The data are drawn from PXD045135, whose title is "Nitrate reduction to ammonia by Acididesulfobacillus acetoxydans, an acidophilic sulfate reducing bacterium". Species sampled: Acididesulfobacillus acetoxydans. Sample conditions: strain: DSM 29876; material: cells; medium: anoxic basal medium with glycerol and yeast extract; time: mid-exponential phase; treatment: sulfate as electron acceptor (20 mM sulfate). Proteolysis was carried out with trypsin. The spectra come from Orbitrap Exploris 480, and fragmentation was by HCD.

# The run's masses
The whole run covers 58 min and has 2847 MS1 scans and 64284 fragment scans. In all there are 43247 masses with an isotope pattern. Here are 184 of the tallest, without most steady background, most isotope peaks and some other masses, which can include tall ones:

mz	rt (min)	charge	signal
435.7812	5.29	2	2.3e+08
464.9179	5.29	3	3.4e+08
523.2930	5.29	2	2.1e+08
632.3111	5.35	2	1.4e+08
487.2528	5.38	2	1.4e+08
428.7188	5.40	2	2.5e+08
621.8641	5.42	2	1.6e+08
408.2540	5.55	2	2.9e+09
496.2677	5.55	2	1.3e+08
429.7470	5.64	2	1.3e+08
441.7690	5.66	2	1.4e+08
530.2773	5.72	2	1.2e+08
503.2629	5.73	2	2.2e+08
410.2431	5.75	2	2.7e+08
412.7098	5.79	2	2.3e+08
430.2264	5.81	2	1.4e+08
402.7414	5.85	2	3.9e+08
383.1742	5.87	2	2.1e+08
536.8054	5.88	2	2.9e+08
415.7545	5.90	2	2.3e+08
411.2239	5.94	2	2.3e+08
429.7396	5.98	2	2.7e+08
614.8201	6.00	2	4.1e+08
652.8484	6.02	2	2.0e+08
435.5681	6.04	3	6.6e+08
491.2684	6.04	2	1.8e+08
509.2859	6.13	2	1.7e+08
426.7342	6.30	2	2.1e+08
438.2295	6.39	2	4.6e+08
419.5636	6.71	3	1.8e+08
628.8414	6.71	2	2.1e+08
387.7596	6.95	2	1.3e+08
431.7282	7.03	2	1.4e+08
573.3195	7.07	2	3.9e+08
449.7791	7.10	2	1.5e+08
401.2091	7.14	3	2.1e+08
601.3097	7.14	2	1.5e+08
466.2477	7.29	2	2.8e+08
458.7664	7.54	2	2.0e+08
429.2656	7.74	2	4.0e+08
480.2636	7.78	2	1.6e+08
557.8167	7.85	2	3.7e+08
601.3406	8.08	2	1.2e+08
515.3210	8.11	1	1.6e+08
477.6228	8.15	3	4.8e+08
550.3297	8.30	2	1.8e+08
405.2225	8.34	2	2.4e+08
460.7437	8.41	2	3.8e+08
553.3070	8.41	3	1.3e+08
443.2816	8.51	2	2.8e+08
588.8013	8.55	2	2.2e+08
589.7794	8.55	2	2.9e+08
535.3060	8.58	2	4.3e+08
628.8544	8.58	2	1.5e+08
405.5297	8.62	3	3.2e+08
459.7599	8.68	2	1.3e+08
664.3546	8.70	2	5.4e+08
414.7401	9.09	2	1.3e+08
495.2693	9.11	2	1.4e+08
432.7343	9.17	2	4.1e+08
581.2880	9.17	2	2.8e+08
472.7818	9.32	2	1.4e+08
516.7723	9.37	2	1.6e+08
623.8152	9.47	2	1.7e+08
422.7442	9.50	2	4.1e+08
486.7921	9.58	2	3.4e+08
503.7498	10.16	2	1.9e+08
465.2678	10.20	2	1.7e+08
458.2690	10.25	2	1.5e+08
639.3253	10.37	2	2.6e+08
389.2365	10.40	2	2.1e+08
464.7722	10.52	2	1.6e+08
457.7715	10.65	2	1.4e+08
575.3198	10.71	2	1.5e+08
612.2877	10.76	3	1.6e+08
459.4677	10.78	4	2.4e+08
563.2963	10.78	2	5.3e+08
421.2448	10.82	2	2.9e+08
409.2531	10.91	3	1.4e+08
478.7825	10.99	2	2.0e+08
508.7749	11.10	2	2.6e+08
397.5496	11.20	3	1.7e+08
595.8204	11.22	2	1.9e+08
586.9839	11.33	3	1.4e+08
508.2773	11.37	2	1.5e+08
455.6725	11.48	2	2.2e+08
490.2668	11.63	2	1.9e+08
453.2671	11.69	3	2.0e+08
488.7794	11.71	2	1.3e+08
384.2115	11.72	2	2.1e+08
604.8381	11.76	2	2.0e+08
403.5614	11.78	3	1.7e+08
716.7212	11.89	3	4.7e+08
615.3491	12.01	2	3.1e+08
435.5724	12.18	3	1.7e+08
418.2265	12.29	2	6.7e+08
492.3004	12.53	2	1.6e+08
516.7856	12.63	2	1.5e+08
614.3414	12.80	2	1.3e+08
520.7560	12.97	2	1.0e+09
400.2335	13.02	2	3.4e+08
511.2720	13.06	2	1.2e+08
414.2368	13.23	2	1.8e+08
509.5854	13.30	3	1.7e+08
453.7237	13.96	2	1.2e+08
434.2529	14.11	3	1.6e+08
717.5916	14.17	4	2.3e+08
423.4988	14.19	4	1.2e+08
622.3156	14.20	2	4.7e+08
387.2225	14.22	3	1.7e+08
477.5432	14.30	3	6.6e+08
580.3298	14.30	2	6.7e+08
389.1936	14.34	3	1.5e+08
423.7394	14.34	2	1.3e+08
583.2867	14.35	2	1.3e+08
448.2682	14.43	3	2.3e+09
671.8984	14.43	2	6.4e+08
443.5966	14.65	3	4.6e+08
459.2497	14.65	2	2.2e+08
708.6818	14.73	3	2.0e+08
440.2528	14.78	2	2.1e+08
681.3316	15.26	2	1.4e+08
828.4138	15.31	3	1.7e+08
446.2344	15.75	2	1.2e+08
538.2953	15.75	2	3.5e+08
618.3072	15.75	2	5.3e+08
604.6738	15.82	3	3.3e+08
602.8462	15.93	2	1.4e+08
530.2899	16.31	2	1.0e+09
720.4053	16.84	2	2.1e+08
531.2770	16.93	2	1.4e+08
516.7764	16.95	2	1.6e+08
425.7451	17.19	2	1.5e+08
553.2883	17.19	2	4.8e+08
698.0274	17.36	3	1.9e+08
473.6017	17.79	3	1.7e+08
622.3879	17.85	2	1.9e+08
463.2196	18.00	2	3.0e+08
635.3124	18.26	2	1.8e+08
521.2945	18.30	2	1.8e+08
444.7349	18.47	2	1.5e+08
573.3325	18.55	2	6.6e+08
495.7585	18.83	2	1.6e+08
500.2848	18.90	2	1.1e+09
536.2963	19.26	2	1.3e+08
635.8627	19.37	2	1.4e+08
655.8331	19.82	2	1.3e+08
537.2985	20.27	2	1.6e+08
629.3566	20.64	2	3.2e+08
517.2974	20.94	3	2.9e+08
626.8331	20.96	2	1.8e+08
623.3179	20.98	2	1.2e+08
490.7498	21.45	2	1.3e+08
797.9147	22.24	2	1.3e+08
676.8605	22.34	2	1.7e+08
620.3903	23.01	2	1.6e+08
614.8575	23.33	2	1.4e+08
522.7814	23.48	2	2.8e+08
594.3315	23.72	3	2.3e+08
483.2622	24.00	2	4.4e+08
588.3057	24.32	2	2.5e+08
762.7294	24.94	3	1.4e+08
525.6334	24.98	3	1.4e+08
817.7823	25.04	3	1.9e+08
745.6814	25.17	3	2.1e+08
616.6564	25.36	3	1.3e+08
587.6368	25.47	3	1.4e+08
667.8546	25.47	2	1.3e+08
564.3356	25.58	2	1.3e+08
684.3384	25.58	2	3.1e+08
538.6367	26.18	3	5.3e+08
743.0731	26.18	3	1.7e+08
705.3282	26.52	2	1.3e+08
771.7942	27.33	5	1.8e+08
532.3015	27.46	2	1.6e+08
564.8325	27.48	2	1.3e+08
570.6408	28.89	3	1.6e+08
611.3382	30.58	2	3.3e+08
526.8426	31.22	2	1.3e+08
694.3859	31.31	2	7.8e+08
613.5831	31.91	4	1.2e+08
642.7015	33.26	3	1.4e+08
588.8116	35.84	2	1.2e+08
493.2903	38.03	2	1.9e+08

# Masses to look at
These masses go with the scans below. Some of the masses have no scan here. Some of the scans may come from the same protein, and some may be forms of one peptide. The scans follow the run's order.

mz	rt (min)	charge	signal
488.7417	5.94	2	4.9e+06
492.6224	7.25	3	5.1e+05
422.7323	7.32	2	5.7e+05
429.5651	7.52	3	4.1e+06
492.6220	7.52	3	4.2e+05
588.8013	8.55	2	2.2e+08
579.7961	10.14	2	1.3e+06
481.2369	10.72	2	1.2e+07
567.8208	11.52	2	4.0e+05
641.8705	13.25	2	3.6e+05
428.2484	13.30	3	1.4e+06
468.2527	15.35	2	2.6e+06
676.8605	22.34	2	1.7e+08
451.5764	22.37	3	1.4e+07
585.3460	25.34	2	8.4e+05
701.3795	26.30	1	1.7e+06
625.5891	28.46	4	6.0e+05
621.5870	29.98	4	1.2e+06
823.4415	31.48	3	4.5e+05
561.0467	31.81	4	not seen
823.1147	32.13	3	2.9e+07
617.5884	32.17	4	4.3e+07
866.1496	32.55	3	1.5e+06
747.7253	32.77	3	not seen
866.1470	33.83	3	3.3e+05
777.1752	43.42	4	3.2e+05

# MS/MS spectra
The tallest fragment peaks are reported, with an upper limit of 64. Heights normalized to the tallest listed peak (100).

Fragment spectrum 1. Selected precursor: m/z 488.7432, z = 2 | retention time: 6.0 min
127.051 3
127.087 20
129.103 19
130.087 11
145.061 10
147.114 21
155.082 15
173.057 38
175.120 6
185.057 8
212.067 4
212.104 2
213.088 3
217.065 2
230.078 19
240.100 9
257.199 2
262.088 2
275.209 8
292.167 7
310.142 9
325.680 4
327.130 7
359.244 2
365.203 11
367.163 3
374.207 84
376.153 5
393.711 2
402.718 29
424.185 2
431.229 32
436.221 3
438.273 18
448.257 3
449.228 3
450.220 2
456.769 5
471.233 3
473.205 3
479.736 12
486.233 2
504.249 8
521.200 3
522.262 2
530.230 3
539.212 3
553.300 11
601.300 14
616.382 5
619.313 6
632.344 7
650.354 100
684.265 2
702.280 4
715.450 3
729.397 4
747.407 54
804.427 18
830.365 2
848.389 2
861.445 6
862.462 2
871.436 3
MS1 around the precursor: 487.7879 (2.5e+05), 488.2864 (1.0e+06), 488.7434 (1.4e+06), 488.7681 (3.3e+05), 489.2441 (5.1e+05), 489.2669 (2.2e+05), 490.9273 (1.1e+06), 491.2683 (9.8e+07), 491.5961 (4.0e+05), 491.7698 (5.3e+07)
Candidates:
1. DGGPPDYKK | 99%
Annotation: 127.087 -> GP-CO internal; 129.103 -> y1-H2O; 130.087 -> y1-NH3; 145.061 -> a2; 147.114 -> y1; 155.082 -> GP internal; 173.057 -> b2; 212.067 -> b3-H2O; 212.104 -> GGP internal; 213.088 -> PD internal; 230.078 -> b3; 257.199 -> y2-H2O; 275.209 -> y2; 292.167 -> YK internal; 310.142 -> PPD internal; 325.680 -> y5^2; 327.130 -> b4; 365.203 -> y6-H2O^2; 367.163 -> GPPD internal; 374.207 -> y6^2; 376.153 -> PDY internal; 393.711 -> y7-H2O^2; 402.718 -> y7^2; 424.185 -> b5; 431.229 -> y8^2; 438.273 -> y3; 473.205 -> PPDY internal; 479.736 -> parent-H2O^2; 504.249 -> PDYK internal; 521.200 -> b6-H2O; 539.212 -> b6; 553.300 -> y4; 601.300 -> PPDYK internal; 632.344 -> y5-H2O; 650.354 -> y5; 684.265 -> b7-H2O; 702.280 -> b7; 729.397 -> y6-H2O; 747.407 -> y6; 804.427 -> y7; 830.365 -> b8; 861.445 -> y8

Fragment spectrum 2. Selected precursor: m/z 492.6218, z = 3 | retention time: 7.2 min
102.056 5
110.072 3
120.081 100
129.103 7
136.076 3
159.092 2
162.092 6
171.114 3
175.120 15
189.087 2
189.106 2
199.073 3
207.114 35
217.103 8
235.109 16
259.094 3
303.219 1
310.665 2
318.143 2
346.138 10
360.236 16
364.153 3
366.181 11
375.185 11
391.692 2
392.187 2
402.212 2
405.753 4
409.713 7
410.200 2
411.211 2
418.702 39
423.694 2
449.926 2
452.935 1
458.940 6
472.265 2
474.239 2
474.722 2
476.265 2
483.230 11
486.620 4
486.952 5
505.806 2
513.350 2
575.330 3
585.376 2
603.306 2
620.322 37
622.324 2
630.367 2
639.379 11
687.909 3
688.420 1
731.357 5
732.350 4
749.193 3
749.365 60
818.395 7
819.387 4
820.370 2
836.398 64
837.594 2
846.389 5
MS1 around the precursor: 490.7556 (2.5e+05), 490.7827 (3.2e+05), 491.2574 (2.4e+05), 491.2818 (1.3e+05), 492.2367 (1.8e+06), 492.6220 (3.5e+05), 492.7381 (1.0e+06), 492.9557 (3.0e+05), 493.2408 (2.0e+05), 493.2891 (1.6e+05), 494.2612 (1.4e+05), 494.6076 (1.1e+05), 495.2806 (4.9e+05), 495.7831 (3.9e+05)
Candidates:
1. TPPRVDHEKIRK | 90%
Annotation: 102.056 -> immonium E; 110.072 -> immonium H; 129.103 -> y1-H2O; 171.114 -> a2; 303.219 -> y2; 402.212 -> b7^2; 405.753 -> y6^2; 458.940 -> y11^3; 486.620 -> parent-H2O^3; 486.952 -> parent-NH3^3; 630.367 -> y10-H2O^2; 639.379 -> y10^2; 687.909 -> y11^2

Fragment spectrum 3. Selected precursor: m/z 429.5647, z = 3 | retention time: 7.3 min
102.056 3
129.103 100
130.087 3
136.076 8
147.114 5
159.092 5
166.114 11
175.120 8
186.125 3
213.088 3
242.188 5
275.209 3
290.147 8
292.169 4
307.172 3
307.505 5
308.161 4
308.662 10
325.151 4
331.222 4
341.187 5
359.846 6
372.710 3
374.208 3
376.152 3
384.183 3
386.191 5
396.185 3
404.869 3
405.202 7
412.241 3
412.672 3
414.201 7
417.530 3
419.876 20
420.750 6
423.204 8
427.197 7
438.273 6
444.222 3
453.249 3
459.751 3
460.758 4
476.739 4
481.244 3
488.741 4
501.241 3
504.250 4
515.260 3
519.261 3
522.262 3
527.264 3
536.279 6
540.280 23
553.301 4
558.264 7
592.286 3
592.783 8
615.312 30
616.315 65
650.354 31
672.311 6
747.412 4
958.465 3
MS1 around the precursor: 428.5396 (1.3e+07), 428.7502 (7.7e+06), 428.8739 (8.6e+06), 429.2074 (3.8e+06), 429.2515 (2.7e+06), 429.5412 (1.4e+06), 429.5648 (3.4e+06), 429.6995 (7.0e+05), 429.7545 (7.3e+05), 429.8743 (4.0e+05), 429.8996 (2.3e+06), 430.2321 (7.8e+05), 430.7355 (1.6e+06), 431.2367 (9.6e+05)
Against scan 1, this peptide measures about 310.20 Da heavier. Shared peaks include scan 1's y1, y2, y3, y4, y5, y6 and y6^2. Shifted by that mass: scan 1's b3 to 540.280 (b6 here).
Candidates:
1. SKID(-h2o)GGPPDYKK | 70%
2. S(-h2o)KIDGGPPDYKK | 10%
Localization is not certain.
Annotation for the first candidate: 129.103 -> y1-H2O; 130.087 -> y1-NH3; 136.076 -> immonium Y; 147.114 -> y1; 275.209 -> y2; 374.208 -> y6^2; 438.273 -> y3; 536.279 -> y10^2; 540.280 -> b6; 553.301 -> y4; 650.354 -> y5; 747.412 -> y6; 958.465 -> y9

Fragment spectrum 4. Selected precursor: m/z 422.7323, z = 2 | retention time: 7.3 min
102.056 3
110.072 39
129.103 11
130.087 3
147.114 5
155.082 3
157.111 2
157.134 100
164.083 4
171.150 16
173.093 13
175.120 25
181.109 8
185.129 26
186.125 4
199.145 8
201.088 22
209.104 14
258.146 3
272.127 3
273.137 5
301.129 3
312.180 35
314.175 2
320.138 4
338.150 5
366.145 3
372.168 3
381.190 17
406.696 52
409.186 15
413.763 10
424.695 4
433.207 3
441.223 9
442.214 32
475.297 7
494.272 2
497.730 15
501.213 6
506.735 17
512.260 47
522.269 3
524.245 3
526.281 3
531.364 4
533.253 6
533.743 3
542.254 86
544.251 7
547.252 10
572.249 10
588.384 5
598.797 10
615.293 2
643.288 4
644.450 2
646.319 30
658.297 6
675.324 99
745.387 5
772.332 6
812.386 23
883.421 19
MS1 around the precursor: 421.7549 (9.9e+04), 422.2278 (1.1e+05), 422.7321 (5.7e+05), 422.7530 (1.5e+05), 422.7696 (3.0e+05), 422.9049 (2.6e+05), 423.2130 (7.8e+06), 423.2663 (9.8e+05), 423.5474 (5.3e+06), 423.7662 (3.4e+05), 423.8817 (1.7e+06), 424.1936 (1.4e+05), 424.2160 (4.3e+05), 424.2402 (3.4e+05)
Candidates:
1. VVVNEER | 75%
Annotation: 102.056 -> immonium E; 157.111 -> y1-H2O; 171.150 -> a2; 175.120 -> y1; 199.145 -> b2; 433.207 -> y3; 547.252 -> y4; 646.319 -> y5; 745.387 -> y6

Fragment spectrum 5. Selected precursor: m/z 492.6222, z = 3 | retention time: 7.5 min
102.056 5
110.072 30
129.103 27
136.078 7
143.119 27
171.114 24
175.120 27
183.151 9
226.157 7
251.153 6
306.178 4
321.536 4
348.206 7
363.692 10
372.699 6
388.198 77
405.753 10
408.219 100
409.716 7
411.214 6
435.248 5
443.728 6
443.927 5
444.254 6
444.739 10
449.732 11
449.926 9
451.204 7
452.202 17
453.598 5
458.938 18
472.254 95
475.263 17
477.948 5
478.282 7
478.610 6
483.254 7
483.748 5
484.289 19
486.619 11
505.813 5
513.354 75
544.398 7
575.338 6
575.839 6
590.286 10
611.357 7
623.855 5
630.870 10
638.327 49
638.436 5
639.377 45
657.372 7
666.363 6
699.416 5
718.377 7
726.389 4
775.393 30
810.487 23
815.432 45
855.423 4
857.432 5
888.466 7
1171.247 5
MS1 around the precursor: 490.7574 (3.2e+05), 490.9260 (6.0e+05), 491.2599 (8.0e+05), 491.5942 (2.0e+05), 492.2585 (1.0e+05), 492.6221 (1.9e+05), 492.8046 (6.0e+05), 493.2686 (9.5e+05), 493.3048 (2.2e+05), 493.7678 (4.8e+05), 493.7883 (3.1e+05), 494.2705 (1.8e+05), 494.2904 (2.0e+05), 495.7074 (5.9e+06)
Same precursor as scan 2 and at about the same time. Recurring here: that scan's y6^2, y10^2 and y11^3.
Candidates:
1. TPPRVDHEKIRK | 90%
Annotation: 102.056 -> immonium E; 110.072 -> immonium H; 129.103 -> y1-H2O; 171.114 -> a2; 405.753 -> y6^2; 458.938 -> y11^3; 486.619 -> parent-H2O^3; 544.398 -> y4; 630.870 -> y10-NH3^2; 639.377 -> y10^2; 666.363 -> b6; 810.487 -> y6
Apparently also in the isolation window: PLHYVNSR (2+), giving 175.120 -> y1; 348.206 -> b3; 475.263 -> y4; 638.327 -> y5; 775.393 -> y6

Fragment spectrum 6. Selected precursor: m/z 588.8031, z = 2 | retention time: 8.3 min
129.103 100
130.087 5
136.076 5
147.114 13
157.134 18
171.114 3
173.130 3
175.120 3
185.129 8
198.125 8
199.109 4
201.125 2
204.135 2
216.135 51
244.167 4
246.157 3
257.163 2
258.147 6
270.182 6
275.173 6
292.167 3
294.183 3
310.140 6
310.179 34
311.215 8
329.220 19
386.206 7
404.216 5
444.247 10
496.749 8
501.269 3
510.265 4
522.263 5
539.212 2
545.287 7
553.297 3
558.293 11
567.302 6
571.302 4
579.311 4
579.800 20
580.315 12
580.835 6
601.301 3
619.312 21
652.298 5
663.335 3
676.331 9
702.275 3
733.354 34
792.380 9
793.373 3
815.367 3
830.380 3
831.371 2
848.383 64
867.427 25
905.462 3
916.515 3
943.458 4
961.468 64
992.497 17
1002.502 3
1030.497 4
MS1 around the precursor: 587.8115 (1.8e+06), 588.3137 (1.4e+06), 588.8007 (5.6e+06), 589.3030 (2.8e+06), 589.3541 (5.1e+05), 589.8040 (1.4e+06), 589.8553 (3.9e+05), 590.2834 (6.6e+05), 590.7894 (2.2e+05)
Candidates:
1. SKIDGGPPDYK | 99%
Annotation: 129.103 -> y1-H2O; 130.087 -> y1-NH3; 136.076 -> immonium Y; 147.114 -> y1; 198.125 -> b2-H2O; 199.109 -> b2-NH3; 216.135 -> b2; 292.167 -> y2-H2O; 310.140 -> PPD internal; 310.179 -> y2; 329.220 -> b3; 444.247 -> b4; 501.269 -> b5; 522.263 -> y4; 545.287 -> y10^2; 558.293 -> b6; 579.800 -> parent-H2O^2; 601.301 -> y5-H2O; 619.312 -> y5; 676.331 -> y6; 733.354 -> y7; 830.380 -> y8-H2O; 848.383 -> y8; 867.427 -> b9; 943.458 -> y9-H2O; 961.468 -> y9; 1002.502 -> a10; 1030.497 -> b10
Apparently also in the isolation window: AISIEDKSEGK (2+), giving 185.129 -> b2; 204.135 -> y2; 663.335 -> y6; 792.380 -> y7; 905.462 -> y8; 992.497 -> y9

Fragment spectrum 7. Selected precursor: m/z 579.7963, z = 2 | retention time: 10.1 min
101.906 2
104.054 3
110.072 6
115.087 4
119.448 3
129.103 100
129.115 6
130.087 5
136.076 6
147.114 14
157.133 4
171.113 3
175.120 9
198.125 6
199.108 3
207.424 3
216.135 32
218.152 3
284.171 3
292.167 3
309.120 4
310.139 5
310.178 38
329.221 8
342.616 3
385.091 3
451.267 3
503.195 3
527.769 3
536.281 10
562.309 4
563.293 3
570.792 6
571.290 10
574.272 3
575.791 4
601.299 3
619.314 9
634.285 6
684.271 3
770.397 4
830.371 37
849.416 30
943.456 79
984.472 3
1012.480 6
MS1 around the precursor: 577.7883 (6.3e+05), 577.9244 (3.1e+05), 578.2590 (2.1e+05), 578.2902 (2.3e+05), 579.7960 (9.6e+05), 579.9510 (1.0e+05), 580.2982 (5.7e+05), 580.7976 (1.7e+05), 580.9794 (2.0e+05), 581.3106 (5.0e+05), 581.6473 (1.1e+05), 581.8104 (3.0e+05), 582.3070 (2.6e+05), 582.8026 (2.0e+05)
Against scan 6, this peptide measures about 18.01 Da lighter. Shared peaks include that scan's b2, b3, y1, y2 and y5. Moved by the same mass, divided by the ion's charge: scan 6's b9 to 849.416, b10 to 1012.480, y8 to 830.371, y9 to 943.456, y10^2 to 536.281.
Candidates:
1. SKID(-h2o)GGPPDYK | 80%
2. SKIDGGPPD(-h2o)YK | 10%
Localization is not certain.
Annotation for the first candidate: 129.103 -> y1-H2O; 130.087 -> y1-NH3; 136.076 -> immonium Y; 147.114 -> y1; 198.125 -> b2-H2O; 199.108 -> b2-NH3; 216.135 -> b2; 292.167 -> y2-H2O; 309.120 -> D(-h2o)GGP internal; 310.139 -> PPD internal; 310.178 -> y2; 329.221 -> b3; 527.769 -> y10-NH3^2; 536.281 -> y10^2; 570.792 -> parent-H2O^2; 601.299 -> y5-H2O; 619.314 -> y5; 830.371 -> y8; 849.416 -> b9; 943.456 -> y9; 1012.480 -> b10

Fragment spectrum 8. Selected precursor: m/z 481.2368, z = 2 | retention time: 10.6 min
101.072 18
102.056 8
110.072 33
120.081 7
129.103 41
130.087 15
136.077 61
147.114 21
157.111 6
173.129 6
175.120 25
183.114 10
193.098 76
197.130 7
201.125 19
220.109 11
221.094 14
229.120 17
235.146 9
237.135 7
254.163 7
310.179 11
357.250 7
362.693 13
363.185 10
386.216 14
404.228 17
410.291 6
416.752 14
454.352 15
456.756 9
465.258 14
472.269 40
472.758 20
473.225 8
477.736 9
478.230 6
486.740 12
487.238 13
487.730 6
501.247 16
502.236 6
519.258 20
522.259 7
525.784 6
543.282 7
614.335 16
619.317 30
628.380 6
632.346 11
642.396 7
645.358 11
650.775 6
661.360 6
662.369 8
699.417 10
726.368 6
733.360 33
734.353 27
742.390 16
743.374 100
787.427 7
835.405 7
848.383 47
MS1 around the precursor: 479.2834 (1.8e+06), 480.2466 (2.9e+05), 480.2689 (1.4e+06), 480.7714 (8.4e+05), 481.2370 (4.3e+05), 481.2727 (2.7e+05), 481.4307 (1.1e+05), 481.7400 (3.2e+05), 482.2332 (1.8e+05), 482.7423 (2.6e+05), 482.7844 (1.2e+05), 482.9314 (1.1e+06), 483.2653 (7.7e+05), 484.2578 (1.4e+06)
Relative to scan 6, this peptide measures about 215.13 Da lighter. Recurring here: that scan's y1, y2, y4, y5, y7 and y8. Shifted by that mass: scan 6's b4 to 229.120 (b2 here).
Candidates:
1. IDGGPPDYK | 99%
Annotation: 129.103 -> y1-H2O; 130.087 -> y1-NH3; 136.077 -> immonium Y; 147.114 -> y1; 201.125 -> a2; 229.120 -> b2; 310.179 -> y2; 519.258 -> b6-H2O; 522.259 -> y4; 619.317 -> y5; 733.360 -> y7; 848.383 -> y8

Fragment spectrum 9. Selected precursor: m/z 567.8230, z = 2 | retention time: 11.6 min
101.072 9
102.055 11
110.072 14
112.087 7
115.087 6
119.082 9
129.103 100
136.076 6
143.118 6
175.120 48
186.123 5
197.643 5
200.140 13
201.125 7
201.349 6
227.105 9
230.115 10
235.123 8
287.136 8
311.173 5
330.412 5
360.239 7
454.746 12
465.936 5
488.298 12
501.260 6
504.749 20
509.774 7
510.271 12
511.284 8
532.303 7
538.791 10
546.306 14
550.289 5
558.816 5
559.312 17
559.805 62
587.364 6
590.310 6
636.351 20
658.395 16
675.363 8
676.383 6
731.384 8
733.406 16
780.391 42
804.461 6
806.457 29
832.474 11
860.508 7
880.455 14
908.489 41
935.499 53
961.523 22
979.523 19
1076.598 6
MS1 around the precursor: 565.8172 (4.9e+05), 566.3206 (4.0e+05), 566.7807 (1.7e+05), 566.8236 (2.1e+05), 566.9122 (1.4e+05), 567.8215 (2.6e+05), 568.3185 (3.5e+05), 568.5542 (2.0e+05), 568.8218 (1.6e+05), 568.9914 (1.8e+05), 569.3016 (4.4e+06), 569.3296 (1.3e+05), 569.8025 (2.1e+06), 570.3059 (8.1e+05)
Candidates:
1. AKEGLAQVYR | 99%
Annotation: 101.072 -> immonium Q; 102.055 -> immonium E; 112.087 -> immonium R-NH3; 136.076 -> immonium Y; 175.120 -> y1; 200.140 -> b2; 311.173 -> b3-H2O; 532.303 -> y9^2; 558.816 -> parent-H2O^2; 559.312 -> parent-NH3^2; 636.351 -> y5; 806.457 -> y7; 935.499 -> y8

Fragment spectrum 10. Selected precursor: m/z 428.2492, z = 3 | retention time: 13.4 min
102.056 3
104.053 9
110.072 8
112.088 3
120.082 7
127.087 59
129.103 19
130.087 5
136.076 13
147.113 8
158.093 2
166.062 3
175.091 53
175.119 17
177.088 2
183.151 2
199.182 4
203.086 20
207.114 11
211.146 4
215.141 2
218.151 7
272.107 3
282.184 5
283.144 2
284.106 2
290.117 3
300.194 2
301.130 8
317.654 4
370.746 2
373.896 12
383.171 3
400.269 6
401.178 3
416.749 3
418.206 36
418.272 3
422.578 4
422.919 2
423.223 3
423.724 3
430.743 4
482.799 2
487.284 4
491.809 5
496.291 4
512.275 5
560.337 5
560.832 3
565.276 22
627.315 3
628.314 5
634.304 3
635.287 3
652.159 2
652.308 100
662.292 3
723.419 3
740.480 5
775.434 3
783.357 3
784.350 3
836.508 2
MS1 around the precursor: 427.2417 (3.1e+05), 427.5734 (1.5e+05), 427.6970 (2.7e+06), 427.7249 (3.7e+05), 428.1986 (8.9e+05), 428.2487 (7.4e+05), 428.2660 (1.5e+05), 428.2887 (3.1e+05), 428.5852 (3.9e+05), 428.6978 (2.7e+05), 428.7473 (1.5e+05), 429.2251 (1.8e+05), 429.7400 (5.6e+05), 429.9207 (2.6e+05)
Candidates:
1. YHEIPRAGVLK | 90%
Annotation: 102.056 -> immonium E; 110.072 -> immonium H; 112.088 -> immonium R-NH3; 129.103 -> y1-H2O; 130.087 -> y1-NH3; 136.076 -> immonium Y; 147.113 -> y1; 301.130 -> b2; 370.746 -> y7^2; 373.896 -> y10^3; 422.578 -> parent-NH3^3; 482.799 -> y9-H2O^2; 491.809 -> y9^2; 512.275 -> b9^2; 560.337 -> y10^2; 740.480 -> y7
Apparently also in the isolation window: AMSFGADR (2+), giving 175.119 -> y1; 203.086 -> b2; 290.117 -> b3; 418.206 -> y4; 565.276 -> y5; 652.308 -> y6

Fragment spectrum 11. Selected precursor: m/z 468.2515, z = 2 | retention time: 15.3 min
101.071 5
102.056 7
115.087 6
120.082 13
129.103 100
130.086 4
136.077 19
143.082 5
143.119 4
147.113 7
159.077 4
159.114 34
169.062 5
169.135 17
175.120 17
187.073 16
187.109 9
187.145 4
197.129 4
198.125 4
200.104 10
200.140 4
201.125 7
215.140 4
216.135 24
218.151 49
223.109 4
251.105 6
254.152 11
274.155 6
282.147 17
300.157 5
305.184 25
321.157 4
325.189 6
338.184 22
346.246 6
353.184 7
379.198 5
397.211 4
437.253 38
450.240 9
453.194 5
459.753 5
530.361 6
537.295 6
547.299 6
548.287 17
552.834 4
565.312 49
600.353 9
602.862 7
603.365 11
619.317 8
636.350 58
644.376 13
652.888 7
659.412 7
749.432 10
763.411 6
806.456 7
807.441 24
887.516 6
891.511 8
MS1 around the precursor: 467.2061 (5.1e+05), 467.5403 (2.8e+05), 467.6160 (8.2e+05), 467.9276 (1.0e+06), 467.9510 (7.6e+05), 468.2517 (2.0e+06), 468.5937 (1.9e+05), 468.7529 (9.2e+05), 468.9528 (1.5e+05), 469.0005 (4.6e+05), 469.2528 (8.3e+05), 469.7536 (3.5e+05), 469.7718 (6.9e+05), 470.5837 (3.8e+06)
Compared with scan 9, the neutral mass is about 199.14 Da lighter. The peaks in common include that scan's y1, y5 and y7.
Candidates:
1. EGLAQVYR | 99%
Annotation: 101.071 -> immonium Q; 102.056 -> a1; 136.077 -> immonium Y; 159.077 -> a2; 169.062 -> b2-H2O; 175.120 -> y1; 187.073 -> b2; 282.147 -> b3-H2O; 300.157 -> b3; 321.157 -> y2-NH3; 338.184 -> y2; 353.184 -> b4-H2O; 437.253 -> y3; 547.299 -> y4-H2O; 548.287 -> y4-NH3; 565.312 -> y4; 619.317 -> y5-NH3; 636.350 -> y5; 749.432 -> y6; 806.456 -> y7

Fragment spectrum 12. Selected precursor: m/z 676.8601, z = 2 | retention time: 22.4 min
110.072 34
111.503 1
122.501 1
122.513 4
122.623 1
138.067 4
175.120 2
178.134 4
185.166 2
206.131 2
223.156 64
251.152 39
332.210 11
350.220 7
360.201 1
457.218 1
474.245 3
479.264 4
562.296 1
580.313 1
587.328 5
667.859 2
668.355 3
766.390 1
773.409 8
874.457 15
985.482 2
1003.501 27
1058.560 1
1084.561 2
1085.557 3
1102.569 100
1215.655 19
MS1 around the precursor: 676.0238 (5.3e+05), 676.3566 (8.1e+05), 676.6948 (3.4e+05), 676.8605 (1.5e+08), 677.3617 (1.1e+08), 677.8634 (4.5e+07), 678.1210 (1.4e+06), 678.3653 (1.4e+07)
Candidates:
1. HIVETWLNNAR | 99%
Annotation: 110.072 -> immonium H; 175.120 -> y1; 223.156 -> a2; 251.152 -> b2; 332.210 -> b3-H2O; 350.220 -> b3; 360.201 -> y3; 457.218 -> y4-NH3; 474.245 -> y4; 479.264 -> b4; 562.296 -> b5-H2O; 580.313 -> b5; 587.328 -> y5; 667.859 -> parent-H2O^2; 668.355 -> parent-H2O^2 M+1; 766.390 -> b6; 773.409 -> y6; 874.457 -> y7; 985.482 -> y8-H2O; 1003.501 -> y8; 1084.561 -> y9-H2O; 1102.569 -> y9; 1215.655 -> y10

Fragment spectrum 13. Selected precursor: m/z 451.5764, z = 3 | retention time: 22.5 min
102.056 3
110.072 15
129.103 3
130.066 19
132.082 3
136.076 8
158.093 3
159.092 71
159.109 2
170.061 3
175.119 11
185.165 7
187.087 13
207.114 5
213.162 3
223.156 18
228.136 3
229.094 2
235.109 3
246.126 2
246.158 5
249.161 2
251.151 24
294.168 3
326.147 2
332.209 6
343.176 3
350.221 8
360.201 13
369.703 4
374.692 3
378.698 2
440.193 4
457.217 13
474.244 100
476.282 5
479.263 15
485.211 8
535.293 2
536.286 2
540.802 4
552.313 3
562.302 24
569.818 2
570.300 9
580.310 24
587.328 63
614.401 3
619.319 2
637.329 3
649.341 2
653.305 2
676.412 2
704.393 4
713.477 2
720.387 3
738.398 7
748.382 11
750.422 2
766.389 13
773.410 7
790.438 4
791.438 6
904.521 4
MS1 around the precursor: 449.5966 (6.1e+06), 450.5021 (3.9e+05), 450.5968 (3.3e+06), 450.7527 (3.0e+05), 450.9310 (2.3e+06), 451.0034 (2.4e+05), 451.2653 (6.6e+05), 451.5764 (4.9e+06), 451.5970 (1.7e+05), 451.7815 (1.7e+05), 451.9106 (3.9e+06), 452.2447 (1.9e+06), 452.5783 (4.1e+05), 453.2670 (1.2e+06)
Same neutral mass as scan 12, at another charge and at about the same time. Recurring here: scan 12's b4, b5, b6, y1, y3, y4, y5 and y6.
Candidates:
1. HIVETWLNNAR | 99%
Annotation: 102.056 -> immonium E; 110.072 -> immonium H; 158.093 -> y1-NH3; 159.092 -> immonium W; 175.119 -> y1; 185.165 -> IV-CO internal; 213.162 -> IV internal; 223.156 -> a2; 228.136 -> LN internal; 229.094 -> NN internal; 246.158 -> y2; 251.151 -> b2; 294.168 -> y5^2; 332.209 -> b3-H2O; 343.176 -> y3-NH3; 350.221 -> b3; 360.201 -> y3; 374.692 -> b6-H2O^2; 378.698 -> y6-NH3^2; 457.217 -> y4-NH3; 474.244 -> y4; 479.263 -> b4; 552.313 -> a5; 562.302 -> b5-H2O; 570.300 -> y5-NH3; 580.310 -> b5; 587.328 -> y5; 738.398 -> a6; 748.382 -> b6-H2O; 766.389 -> b6; 773.410 -> y6

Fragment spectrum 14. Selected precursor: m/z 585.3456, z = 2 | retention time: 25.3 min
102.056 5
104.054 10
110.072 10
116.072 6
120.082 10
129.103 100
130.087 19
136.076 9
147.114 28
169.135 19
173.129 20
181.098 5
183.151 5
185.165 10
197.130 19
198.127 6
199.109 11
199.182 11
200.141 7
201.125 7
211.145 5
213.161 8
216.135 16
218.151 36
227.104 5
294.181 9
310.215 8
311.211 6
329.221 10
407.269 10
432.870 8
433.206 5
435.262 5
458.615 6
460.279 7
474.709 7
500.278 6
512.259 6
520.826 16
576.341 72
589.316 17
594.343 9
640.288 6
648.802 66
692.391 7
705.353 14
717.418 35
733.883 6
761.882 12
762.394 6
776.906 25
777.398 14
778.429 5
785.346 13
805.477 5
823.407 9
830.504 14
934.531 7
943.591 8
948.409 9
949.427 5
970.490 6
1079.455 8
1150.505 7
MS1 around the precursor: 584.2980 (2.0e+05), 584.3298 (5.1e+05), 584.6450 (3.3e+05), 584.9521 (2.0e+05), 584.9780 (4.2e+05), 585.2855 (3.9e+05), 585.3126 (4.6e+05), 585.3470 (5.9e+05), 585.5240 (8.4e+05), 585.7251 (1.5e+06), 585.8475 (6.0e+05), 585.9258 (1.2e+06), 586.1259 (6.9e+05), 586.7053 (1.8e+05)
Candidates:
1. EPLIKELEAK | 99%
Annotation: 102.056 -> a1; 129.103 -> y1-H2O; 130.087 -> y1-NH3; 147.114 -> y1; 199.109 -> a2; 200.141 -> y2-H2O; 201.125 -> y2-NH3; 218.151 -> y2; 227.104 -> b2; 435.262 -> b4-H2O; 460.279 -> y4; 500.278 -> KELE internal; 520.826 -> y9^2; 576.341 -> parent-H2O^2; 717.418 -> y6; 830.504 -> y7; 934.531 -> b8-H2O; 943.591 -> y8

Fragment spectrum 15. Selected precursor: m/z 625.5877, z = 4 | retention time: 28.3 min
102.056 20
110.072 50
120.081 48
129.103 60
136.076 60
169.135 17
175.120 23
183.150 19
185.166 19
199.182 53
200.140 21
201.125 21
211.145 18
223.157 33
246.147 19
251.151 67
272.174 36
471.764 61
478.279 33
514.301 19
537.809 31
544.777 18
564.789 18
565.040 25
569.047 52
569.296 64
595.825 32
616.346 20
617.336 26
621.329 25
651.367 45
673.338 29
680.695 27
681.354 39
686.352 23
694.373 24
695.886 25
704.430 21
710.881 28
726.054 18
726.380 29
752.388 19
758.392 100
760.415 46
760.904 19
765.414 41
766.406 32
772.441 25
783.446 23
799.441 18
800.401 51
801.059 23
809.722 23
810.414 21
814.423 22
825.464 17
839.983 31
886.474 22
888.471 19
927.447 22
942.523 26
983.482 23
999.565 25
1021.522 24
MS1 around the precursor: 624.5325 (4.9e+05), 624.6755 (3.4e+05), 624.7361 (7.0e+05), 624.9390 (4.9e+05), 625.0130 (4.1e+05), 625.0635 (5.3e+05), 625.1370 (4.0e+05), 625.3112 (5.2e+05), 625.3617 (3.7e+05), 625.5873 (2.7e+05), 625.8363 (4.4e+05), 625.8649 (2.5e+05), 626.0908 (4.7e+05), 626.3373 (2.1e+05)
Candidates:
1. LLPPIITENYGQW(diox)KYHEIPR | 40%
Annotation: 102.056 -> immonium E; 110.072 -> immonium H; 136.076 -> immonium Y; 175.120 -> y1; 199.182 -> a2; 272.174 -> y2; 471.764 -> y7^2; 514.301 -> y4; 544.777 -> y17^4; 569.047 -> y18^4; 569.296 -> y18^4 M+1; 621.329 -> parent-NH3^4; 651.367 -> y5; 673.338 -> y10^2; 758.392 -> y18^3; 814.423 -> y6; 942.523 -> y7; 983.482 -> y15^2

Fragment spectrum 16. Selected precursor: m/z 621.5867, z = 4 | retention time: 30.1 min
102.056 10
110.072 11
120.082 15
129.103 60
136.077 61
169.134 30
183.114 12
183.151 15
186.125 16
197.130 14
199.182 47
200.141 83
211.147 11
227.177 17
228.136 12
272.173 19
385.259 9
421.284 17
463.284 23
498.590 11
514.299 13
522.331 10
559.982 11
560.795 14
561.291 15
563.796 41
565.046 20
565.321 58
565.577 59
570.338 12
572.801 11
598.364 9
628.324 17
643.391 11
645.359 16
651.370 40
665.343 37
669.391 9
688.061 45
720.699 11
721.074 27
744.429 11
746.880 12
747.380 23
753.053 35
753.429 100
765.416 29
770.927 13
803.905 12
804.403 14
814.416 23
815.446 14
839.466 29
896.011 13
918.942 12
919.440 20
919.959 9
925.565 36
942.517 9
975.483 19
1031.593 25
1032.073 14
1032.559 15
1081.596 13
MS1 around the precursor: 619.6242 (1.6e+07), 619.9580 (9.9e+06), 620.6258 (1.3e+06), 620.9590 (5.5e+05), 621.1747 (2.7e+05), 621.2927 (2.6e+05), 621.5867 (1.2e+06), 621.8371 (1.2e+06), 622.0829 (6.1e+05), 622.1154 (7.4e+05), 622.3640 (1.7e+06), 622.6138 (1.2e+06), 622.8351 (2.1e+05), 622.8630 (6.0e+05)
Candidates:
1. LLPPIITENYGQW(ox)KYHEIPR | 90%
Annotation: 102.056 -> immonium E; 110.072 -> immonium H; 136.077 -> immonium Y; 199.182 -> a2; 227.177 -> b2; 272.173 -> y2; 385.259 -> y3; 421.284 -> b4; 514.299 -> y4; 522.331 -> PPIIT internal; 563.796 -> y8-H2O^2; 565.046 -> y18^4; 572.801 -> y8^2; 628.324 -> y9-NH3^2; 651.370 -> y5; 665.343 -> y10^2; 720.699 -> y17^3; 746.880 -> y11^2; 753.053 -> y18^3; 803.905 -> y12^2; 804.403 -> y12^2 M+1; 814.416 -> y6; 918.942 -> y14^2; 919.440 -> y14^2 M+1; 942.517 -> y7; 975.483 -> y15^2

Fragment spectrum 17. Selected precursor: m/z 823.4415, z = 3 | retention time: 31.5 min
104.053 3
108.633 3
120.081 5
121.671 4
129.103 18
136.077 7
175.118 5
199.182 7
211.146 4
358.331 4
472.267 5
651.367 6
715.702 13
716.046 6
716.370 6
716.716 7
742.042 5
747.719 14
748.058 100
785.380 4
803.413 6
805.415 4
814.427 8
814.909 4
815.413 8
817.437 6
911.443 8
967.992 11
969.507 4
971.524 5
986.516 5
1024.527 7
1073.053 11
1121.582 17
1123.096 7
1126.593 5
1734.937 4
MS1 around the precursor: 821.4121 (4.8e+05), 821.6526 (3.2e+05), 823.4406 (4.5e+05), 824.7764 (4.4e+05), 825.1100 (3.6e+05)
Candidates:
1. LLPPIITEN(deam)YGQWKYHEIPR | 45%
2. LLPPIITENYGQ(deam)WKYHEIPR | 30%
Localization is not certain.
Annotation for the first candidate: 136.077 -> immonium Y; 175.118 -> y1; 199.182 -> a2; 651.367 -> y5; 715.702 -> y17^3; 748.058 -> y18^3; 814.427 -> y6; 817.437 -> parent-H2O^3; 911.443 -> y14^2; 967.992 -> y15^2; 969.507 -> b16-NH3^2; 1024.527 -> y16^2; 1073.053 -> y17^2; 1121.582 -> y18^2

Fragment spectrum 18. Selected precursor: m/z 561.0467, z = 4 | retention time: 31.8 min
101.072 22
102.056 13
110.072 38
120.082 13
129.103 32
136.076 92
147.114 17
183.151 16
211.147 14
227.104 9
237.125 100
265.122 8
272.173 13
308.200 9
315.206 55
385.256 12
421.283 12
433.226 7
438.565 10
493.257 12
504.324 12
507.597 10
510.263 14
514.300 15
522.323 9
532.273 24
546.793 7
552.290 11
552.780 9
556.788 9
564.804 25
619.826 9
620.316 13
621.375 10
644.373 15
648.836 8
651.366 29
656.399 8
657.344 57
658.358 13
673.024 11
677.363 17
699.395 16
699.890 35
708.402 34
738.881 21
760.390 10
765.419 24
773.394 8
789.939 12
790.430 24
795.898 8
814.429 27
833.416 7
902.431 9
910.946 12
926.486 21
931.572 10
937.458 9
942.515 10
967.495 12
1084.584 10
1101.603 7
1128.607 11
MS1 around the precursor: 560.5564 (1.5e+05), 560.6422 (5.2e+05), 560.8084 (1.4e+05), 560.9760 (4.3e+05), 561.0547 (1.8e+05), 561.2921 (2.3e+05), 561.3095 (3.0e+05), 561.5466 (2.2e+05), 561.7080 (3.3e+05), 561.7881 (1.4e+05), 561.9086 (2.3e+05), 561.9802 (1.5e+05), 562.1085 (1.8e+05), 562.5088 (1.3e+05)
Against scan 16, the neutral mass is about 242.16 Da lighter. Shared peaks include that scan's y2, y3, y4, y6 and y7.
Candidates:
1. PPIITENYGQWKYHEIPR | 99%
Annotation: 101.072 -> immonium Q; 102.056 -> immonium E; 110.072 -> immonium H; 136.076 -> immonium Y; 183.151 -> PI-CO internal; 211.147 -> PI internal; 272.173 -> y2; 308.200 -> b3; 385.256 -> y3; 421.283 -> b4; 438.565 -> y10^3; 504.324 -> b5-H2O; 514.300 -> y4; 522.323 -> b5; 556.788 -> parent-NH3^4; 564.804 -> y8^2; 619.826 -> y9-H2O^2; 620.316 -> y9-NH3^2; 648.836 -> y10-NH3^2; 651.366 -> b6; 657.344 -> y10^2; 738.881 -> y11^2; 765.419 -> b7; 795.898 -> b13^2; 814.429 -> y6; 902.431 -> y14-NH3^2; 910.946 -> y14^2; 942.515 -> y7; 967.495 -> y15^2; 1128.607 -> y8

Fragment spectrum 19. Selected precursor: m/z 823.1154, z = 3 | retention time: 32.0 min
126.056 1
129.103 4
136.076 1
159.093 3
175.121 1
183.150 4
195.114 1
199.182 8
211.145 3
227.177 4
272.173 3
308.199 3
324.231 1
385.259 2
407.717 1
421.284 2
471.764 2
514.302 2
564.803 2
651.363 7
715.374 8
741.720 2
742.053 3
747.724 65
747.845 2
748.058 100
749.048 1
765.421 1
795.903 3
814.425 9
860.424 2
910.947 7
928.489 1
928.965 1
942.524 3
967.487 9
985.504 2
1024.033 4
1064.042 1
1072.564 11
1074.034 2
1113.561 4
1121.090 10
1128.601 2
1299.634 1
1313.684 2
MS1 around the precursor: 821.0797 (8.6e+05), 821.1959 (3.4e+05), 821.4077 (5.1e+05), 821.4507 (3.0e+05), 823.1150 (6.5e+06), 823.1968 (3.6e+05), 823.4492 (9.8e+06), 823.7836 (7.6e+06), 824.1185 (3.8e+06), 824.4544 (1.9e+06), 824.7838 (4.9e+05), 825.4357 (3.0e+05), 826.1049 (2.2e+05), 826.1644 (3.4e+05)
Compared with scan 16, this peptide measures about 15.99 Da lighter. Shared peaks include that scan's b2, b4, y2, y3, y4, y5, y6 and y7. Moved by the same mass, divided by the ion's charge: that scan's y8^2 to 564.803, y12^2 to 795.903, y14^2 to 910.947, y15^2 to 967.487, y17^3 to 715.374.
Candidates:
1. LLPPIITENYGQWKYHEIPR | 99%
Annotation: 136.076 -> immonium Y; 159.093 -> immonium W; 175.121 -> y1; 199.182 -> a2; 227.177 -> b2; 272.173 -> y2; 308.199 -> LPP internal; 324.231 -> b3; 385.259 -> y3; 407.717 -> y6^2; 421.284 -> b4; 471.764 -> y7^2; 514.302 -> y4; 564.803 -> y8^2; 651.363 -> y5; 715.374 -> y17^3; 747.724 -> y18^3; 748.058 -> y18^3 M+1; 795.903 -> y12^2; 814.425 -> y6; 860.424 -> y13^2; 910.947 -> y14^2; 942.524 -> y7; 967.487 -> y15^2; 1024.033 -> y16^2; 1064.042 -> y17-NH3^2; 1072.564 -> y17^2; 1121.090 -> y18^2; 1128.601 -> y8; 1313.684 -> y10

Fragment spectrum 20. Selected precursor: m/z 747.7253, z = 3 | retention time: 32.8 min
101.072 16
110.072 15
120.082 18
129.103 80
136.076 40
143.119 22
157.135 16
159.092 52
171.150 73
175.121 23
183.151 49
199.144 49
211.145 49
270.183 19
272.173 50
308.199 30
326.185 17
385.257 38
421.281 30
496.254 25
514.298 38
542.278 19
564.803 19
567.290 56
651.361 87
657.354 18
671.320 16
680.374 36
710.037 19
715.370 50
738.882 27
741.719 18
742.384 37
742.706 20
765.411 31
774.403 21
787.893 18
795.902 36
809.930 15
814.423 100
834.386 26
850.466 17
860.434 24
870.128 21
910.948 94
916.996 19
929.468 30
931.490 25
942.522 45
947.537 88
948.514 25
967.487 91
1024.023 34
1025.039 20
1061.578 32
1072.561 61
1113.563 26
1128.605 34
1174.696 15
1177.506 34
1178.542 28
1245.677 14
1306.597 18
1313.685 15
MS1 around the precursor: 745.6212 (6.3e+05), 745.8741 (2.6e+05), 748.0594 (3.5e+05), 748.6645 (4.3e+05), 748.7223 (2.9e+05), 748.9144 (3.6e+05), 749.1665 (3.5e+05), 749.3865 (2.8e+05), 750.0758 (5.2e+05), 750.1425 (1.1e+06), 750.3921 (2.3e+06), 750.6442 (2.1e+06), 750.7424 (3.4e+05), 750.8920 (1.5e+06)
The same neutral mass as scan 18, at another charge. Shared peaks include that scan's y6, y7, y8, y8^2, y10^2, y11^2, y14^2 and y15^2.
Candidates:
1. PPIITENYGQWKYHEIPR | 99%
Annotation: 101.072 -> immonium Q; 110.072 -> immonium H; 136.076 -> immonium Y; 159.092 -> immonium W; 175.121 -> y1; 183.151 -> PI-CO internal; 211.145 -> PI internal; 272.173 -> y2; 308.199 -> b3; 326.185 -> y5^2; 385.257 -> y3; 421.281 -> b4; 514.298 -> y4; 564.803 -> y8^2; 651.361 -> y5; 657.354 -> y10^2; 715.370 -> y17^3; 738.882 -> y11^2; 741.719 -> parent-H2O^3; 765.411 -> b7; 795.902 -> b13^2; 814.423 -> y6; 860.434 -> y13^2; 910.948 -> y14^2; 942.522 -> y7; 967.487 -> y15^2; 1024.023 -> y16^2; 1025.039 -> b17-H2O^2; 1072.561 -> y17^2; 1113.563 -> b10; 1128.605 -> y8; 1313.685 -> y10

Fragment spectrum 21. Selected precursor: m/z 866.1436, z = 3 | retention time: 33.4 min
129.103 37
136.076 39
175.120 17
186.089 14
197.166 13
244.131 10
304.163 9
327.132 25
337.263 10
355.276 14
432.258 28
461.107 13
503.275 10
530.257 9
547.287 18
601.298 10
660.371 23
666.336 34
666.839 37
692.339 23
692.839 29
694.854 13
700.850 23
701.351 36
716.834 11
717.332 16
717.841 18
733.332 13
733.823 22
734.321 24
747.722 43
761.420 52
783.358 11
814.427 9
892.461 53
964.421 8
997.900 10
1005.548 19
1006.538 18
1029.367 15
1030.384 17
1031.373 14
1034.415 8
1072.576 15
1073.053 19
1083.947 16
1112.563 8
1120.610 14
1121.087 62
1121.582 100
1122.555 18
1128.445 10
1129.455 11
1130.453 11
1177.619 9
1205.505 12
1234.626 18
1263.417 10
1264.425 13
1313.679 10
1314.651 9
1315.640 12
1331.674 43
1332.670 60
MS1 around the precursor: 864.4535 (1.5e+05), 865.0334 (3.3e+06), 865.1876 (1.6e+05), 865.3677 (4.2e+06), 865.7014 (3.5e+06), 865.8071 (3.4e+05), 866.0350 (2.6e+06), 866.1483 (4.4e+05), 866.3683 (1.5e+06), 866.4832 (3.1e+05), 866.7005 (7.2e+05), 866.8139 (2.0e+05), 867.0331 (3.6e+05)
Candidates:
1. KLLPPIITENYGQWKYHEIPR with an M+1 precursor | 50%
2. KLLPPIITEN(deam)YGQWKYHEIPR | 10%
3. KLLPPIITENYGQ(deam)WKYHEIPR | 5%
Annotation for the first candidate: 136.076 -> immonium Y; 175.120 -> y1; 337.263 -> b3-H2O; 355.276 -> b3; 747.722 -> y18^3; 814.427 -> y6; 1072.576 -> y17^2; 1112.563 -> y18-NH3^2; 1121.087 -> y18^2; 1121.582 -> y18^2 M+1; 1177.619 -> y19^2; 1313.679 -> y10

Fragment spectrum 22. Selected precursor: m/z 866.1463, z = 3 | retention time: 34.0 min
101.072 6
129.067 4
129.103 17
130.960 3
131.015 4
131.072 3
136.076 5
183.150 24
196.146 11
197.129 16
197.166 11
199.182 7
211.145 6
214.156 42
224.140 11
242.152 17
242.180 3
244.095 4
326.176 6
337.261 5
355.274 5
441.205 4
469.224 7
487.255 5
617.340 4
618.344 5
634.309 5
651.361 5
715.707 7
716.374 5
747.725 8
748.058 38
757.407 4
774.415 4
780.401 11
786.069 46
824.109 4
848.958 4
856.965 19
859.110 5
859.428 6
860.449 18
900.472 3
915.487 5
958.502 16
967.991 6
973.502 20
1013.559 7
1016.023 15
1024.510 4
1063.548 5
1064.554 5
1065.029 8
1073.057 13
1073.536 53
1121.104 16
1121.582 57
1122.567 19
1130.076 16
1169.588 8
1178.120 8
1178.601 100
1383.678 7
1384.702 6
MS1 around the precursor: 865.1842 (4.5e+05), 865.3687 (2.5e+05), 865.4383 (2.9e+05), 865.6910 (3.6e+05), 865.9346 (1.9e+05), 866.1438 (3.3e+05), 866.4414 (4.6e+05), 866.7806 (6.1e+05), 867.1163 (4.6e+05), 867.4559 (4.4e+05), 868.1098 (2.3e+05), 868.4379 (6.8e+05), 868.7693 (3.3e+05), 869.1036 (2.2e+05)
Candidates:
1. KLLPPIITEN(deam)YGQWKYHEIPR | 30%
2. KLLPPIITENYGQ(deam)WKYHEIPR | 25%
Localization is not certain.
Annotation for the first candidate: 101.072 -> immonium Q; 136.076 -> immonium Y; 337.261 -> b3-H2O; 355.274 -> b3; 651.361 -> y5; 748.058 -> y18^3; 860.449 -> parent-NH3^3; 967.991 -> y15^2; 1016.023 -> y16-NH3^2; 1024.510 -> y16^2; 1064.554 -> y17-NH3^2; 1073.057 -> y17^2; 1121.582 -> y18^2; 1169.588 -> y19-NH3^2; 1178.120 -> y19^2

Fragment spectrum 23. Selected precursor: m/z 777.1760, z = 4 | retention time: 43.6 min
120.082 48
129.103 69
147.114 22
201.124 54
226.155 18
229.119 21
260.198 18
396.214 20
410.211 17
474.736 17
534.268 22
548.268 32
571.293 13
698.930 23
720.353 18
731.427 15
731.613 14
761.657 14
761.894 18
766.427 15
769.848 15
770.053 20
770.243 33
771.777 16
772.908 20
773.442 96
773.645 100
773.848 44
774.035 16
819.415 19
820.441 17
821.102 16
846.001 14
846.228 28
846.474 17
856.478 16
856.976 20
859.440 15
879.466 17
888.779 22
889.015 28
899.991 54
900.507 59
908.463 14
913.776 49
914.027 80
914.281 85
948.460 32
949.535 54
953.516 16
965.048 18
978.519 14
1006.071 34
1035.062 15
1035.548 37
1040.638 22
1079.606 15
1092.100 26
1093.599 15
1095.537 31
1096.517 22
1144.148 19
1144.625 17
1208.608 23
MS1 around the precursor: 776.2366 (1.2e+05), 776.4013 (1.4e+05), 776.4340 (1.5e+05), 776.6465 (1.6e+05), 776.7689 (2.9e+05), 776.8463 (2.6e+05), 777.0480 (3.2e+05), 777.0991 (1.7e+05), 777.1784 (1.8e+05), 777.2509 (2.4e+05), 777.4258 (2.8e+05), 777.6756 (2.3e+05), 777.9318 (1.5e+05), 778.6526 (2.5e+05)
Candidates:
1. FTSRNNVEFLVSDEAKVEPLIKELEAK | 90%
Annotation: 120.082 -> immonium F; 129.103 -> y1-H2O; 147.114 -> y1; 201.124 -> y2-NH3; 410.211 -> b7^2; 474.736 -> b8^2; 548.268 -> b9^2; 698.930 -> y12^2; 720.353 -> b6; 772.908 -> parent-NH3^4; 819.415 -> b7; 856.478 -> y15^2; 856.976 -> y15^2 M+1; 899.991 -> y16^2; 948.460 -> b8; 949.535 -> y17^2; 1006.071 -> y18^2; 1040.638 -> y9; 1079.606 -> y19^2; 1095.537 -> b9; 1144.148 -> y20^2; 1208.608 -> b10

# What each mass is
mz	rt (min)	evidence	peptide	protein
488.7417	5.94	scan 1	DGGPPDYKK	Sulfite reductase (NADPH) (A0A8S0X3E4)
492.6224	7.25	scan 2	TPPRVDHEKIRK	Sulfite reductase (NADPH) (A0A8S0X3E4)
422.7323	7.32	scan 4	VVVNEER (uncertain)	Sulfite reductase (NADPH) (A0A8S0X3E4), if the peptide is right
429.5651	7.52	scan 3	SKID(-h2o)GGPPDYKK (uncertain)	Sulfite reductase (NADPH) (A0A8S0X3E4), if the peptide is right
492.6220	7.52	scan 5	TPPRVDHEKIRK	Sulfite reductase (NADPH) (A0A8S0X3E4)
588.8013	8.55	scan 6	SKIDGGPPDYK	Sulfite reductase (NADPH) (A0A8S0X3E4)
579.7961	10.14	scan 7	SKID(-h2o)GGPPDYK (site uncertain)	Sulfite reductase (NADPH) (A0A8S0X3E4)
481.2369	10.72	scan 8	IDGGPPDYK	Sulfite reductase (NADPH) (A0A8S0X3E4)
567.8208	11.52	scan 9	AKEGLAQVYR	sbcD
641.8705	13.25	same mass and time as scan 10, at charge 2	YHEIPRAGVLK	Sulfite reductase (NADPH) (A0A8S0X3E4)
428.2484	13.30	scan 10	YHEIPRAGVLK	Sulfite reductase (NADPH) (A0A8S0X3E4)
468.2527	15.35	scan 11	EGLAQVYR	sbcD
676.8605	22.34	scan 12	HIVETWLNNAR	Sulfite reductase (NADPH) (A0A8S0X3E4)
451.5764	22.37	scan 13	HIVETWLNNAR	Sulfite reductase (NADPH) (A0A8S0X3E4)
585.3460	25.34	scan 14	EPLIKELEAK	Sulfite reductase (NADPH) (A0A8S0X3E4)
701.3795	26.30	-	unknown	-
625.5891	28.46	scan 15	LLPPIITENYGQW(diox)KYHEIPR (only a guess)	Sulfite reductase (NADPH) (A0A8S0X3E4), if the peptide is right
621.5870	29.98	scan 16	LLPPIITENYGQW(ox)KYHEIPR	Sulfite reductase (NADPH) (A0A8S0X3E4)
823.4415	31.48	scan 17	LLPPIITEN(deam)YGQWKYHEIPR (only a guess)	Sulfite reductase (NADPH) (A0A8S0X3E4), if the peptide is right
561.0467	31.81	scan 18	PPIITENYGQWKYHEIPR	Sulfite reductase (NADPH) (A0A8S0X3E4)
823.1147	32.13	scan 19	LLPPIITENYGQWKYHEIPR	Sulfite reductase (NADPH) (A0A8S0X3E4)
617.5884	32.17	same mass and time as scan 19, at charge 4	LLPPIITENYGQWKYHEIPR	Sulfite reductase (NADPH) (A0A8S0X3E4)
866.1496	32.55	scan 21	KLLPPIITENYGQWKYHEIPR with an M+1 precursor (only a guess)	Sulfite reductase (NADPH) (A0A8S0X3E4), if the peptide is right
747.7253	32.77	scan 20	PPIITENYGQWKYHEIPR	Sulfite reductase (NADPH) (A0A8S0X3E4)
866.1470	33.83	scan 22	KLLPPIITEN(deam)YGQWKYHEIPR (only a guess)	Sulfite reductase (NADPH) (A0A8S0X3E4), if the peptide is right
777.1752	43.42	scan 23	FTSRNNVEFLVSDEAKVEPLIKELEAK	Sulfite reductase (NADPH) (A0A8S0X3E4)

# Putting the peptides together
- Scans 1, 2, 5, 6, 7, 8, 10, 12, 13, 14, 16, 18, 19, 20 and 23: 10 peptides of Sulfite reductase (NADPH) (DEACI_0669, A0A8S0X3E4). These scans cover residues 2-38, 80-106, 187-198 and 294-304 of its 352 residues. Scans 3, 4, 15, 17, 21 and 22 may belong here too.
- Scans 9 and 11: 2 peptides of Nuclease SbcCD subunit D (sbcD, A0A8S0WEC3). These scans cover residues 306-315 of its 420 residues.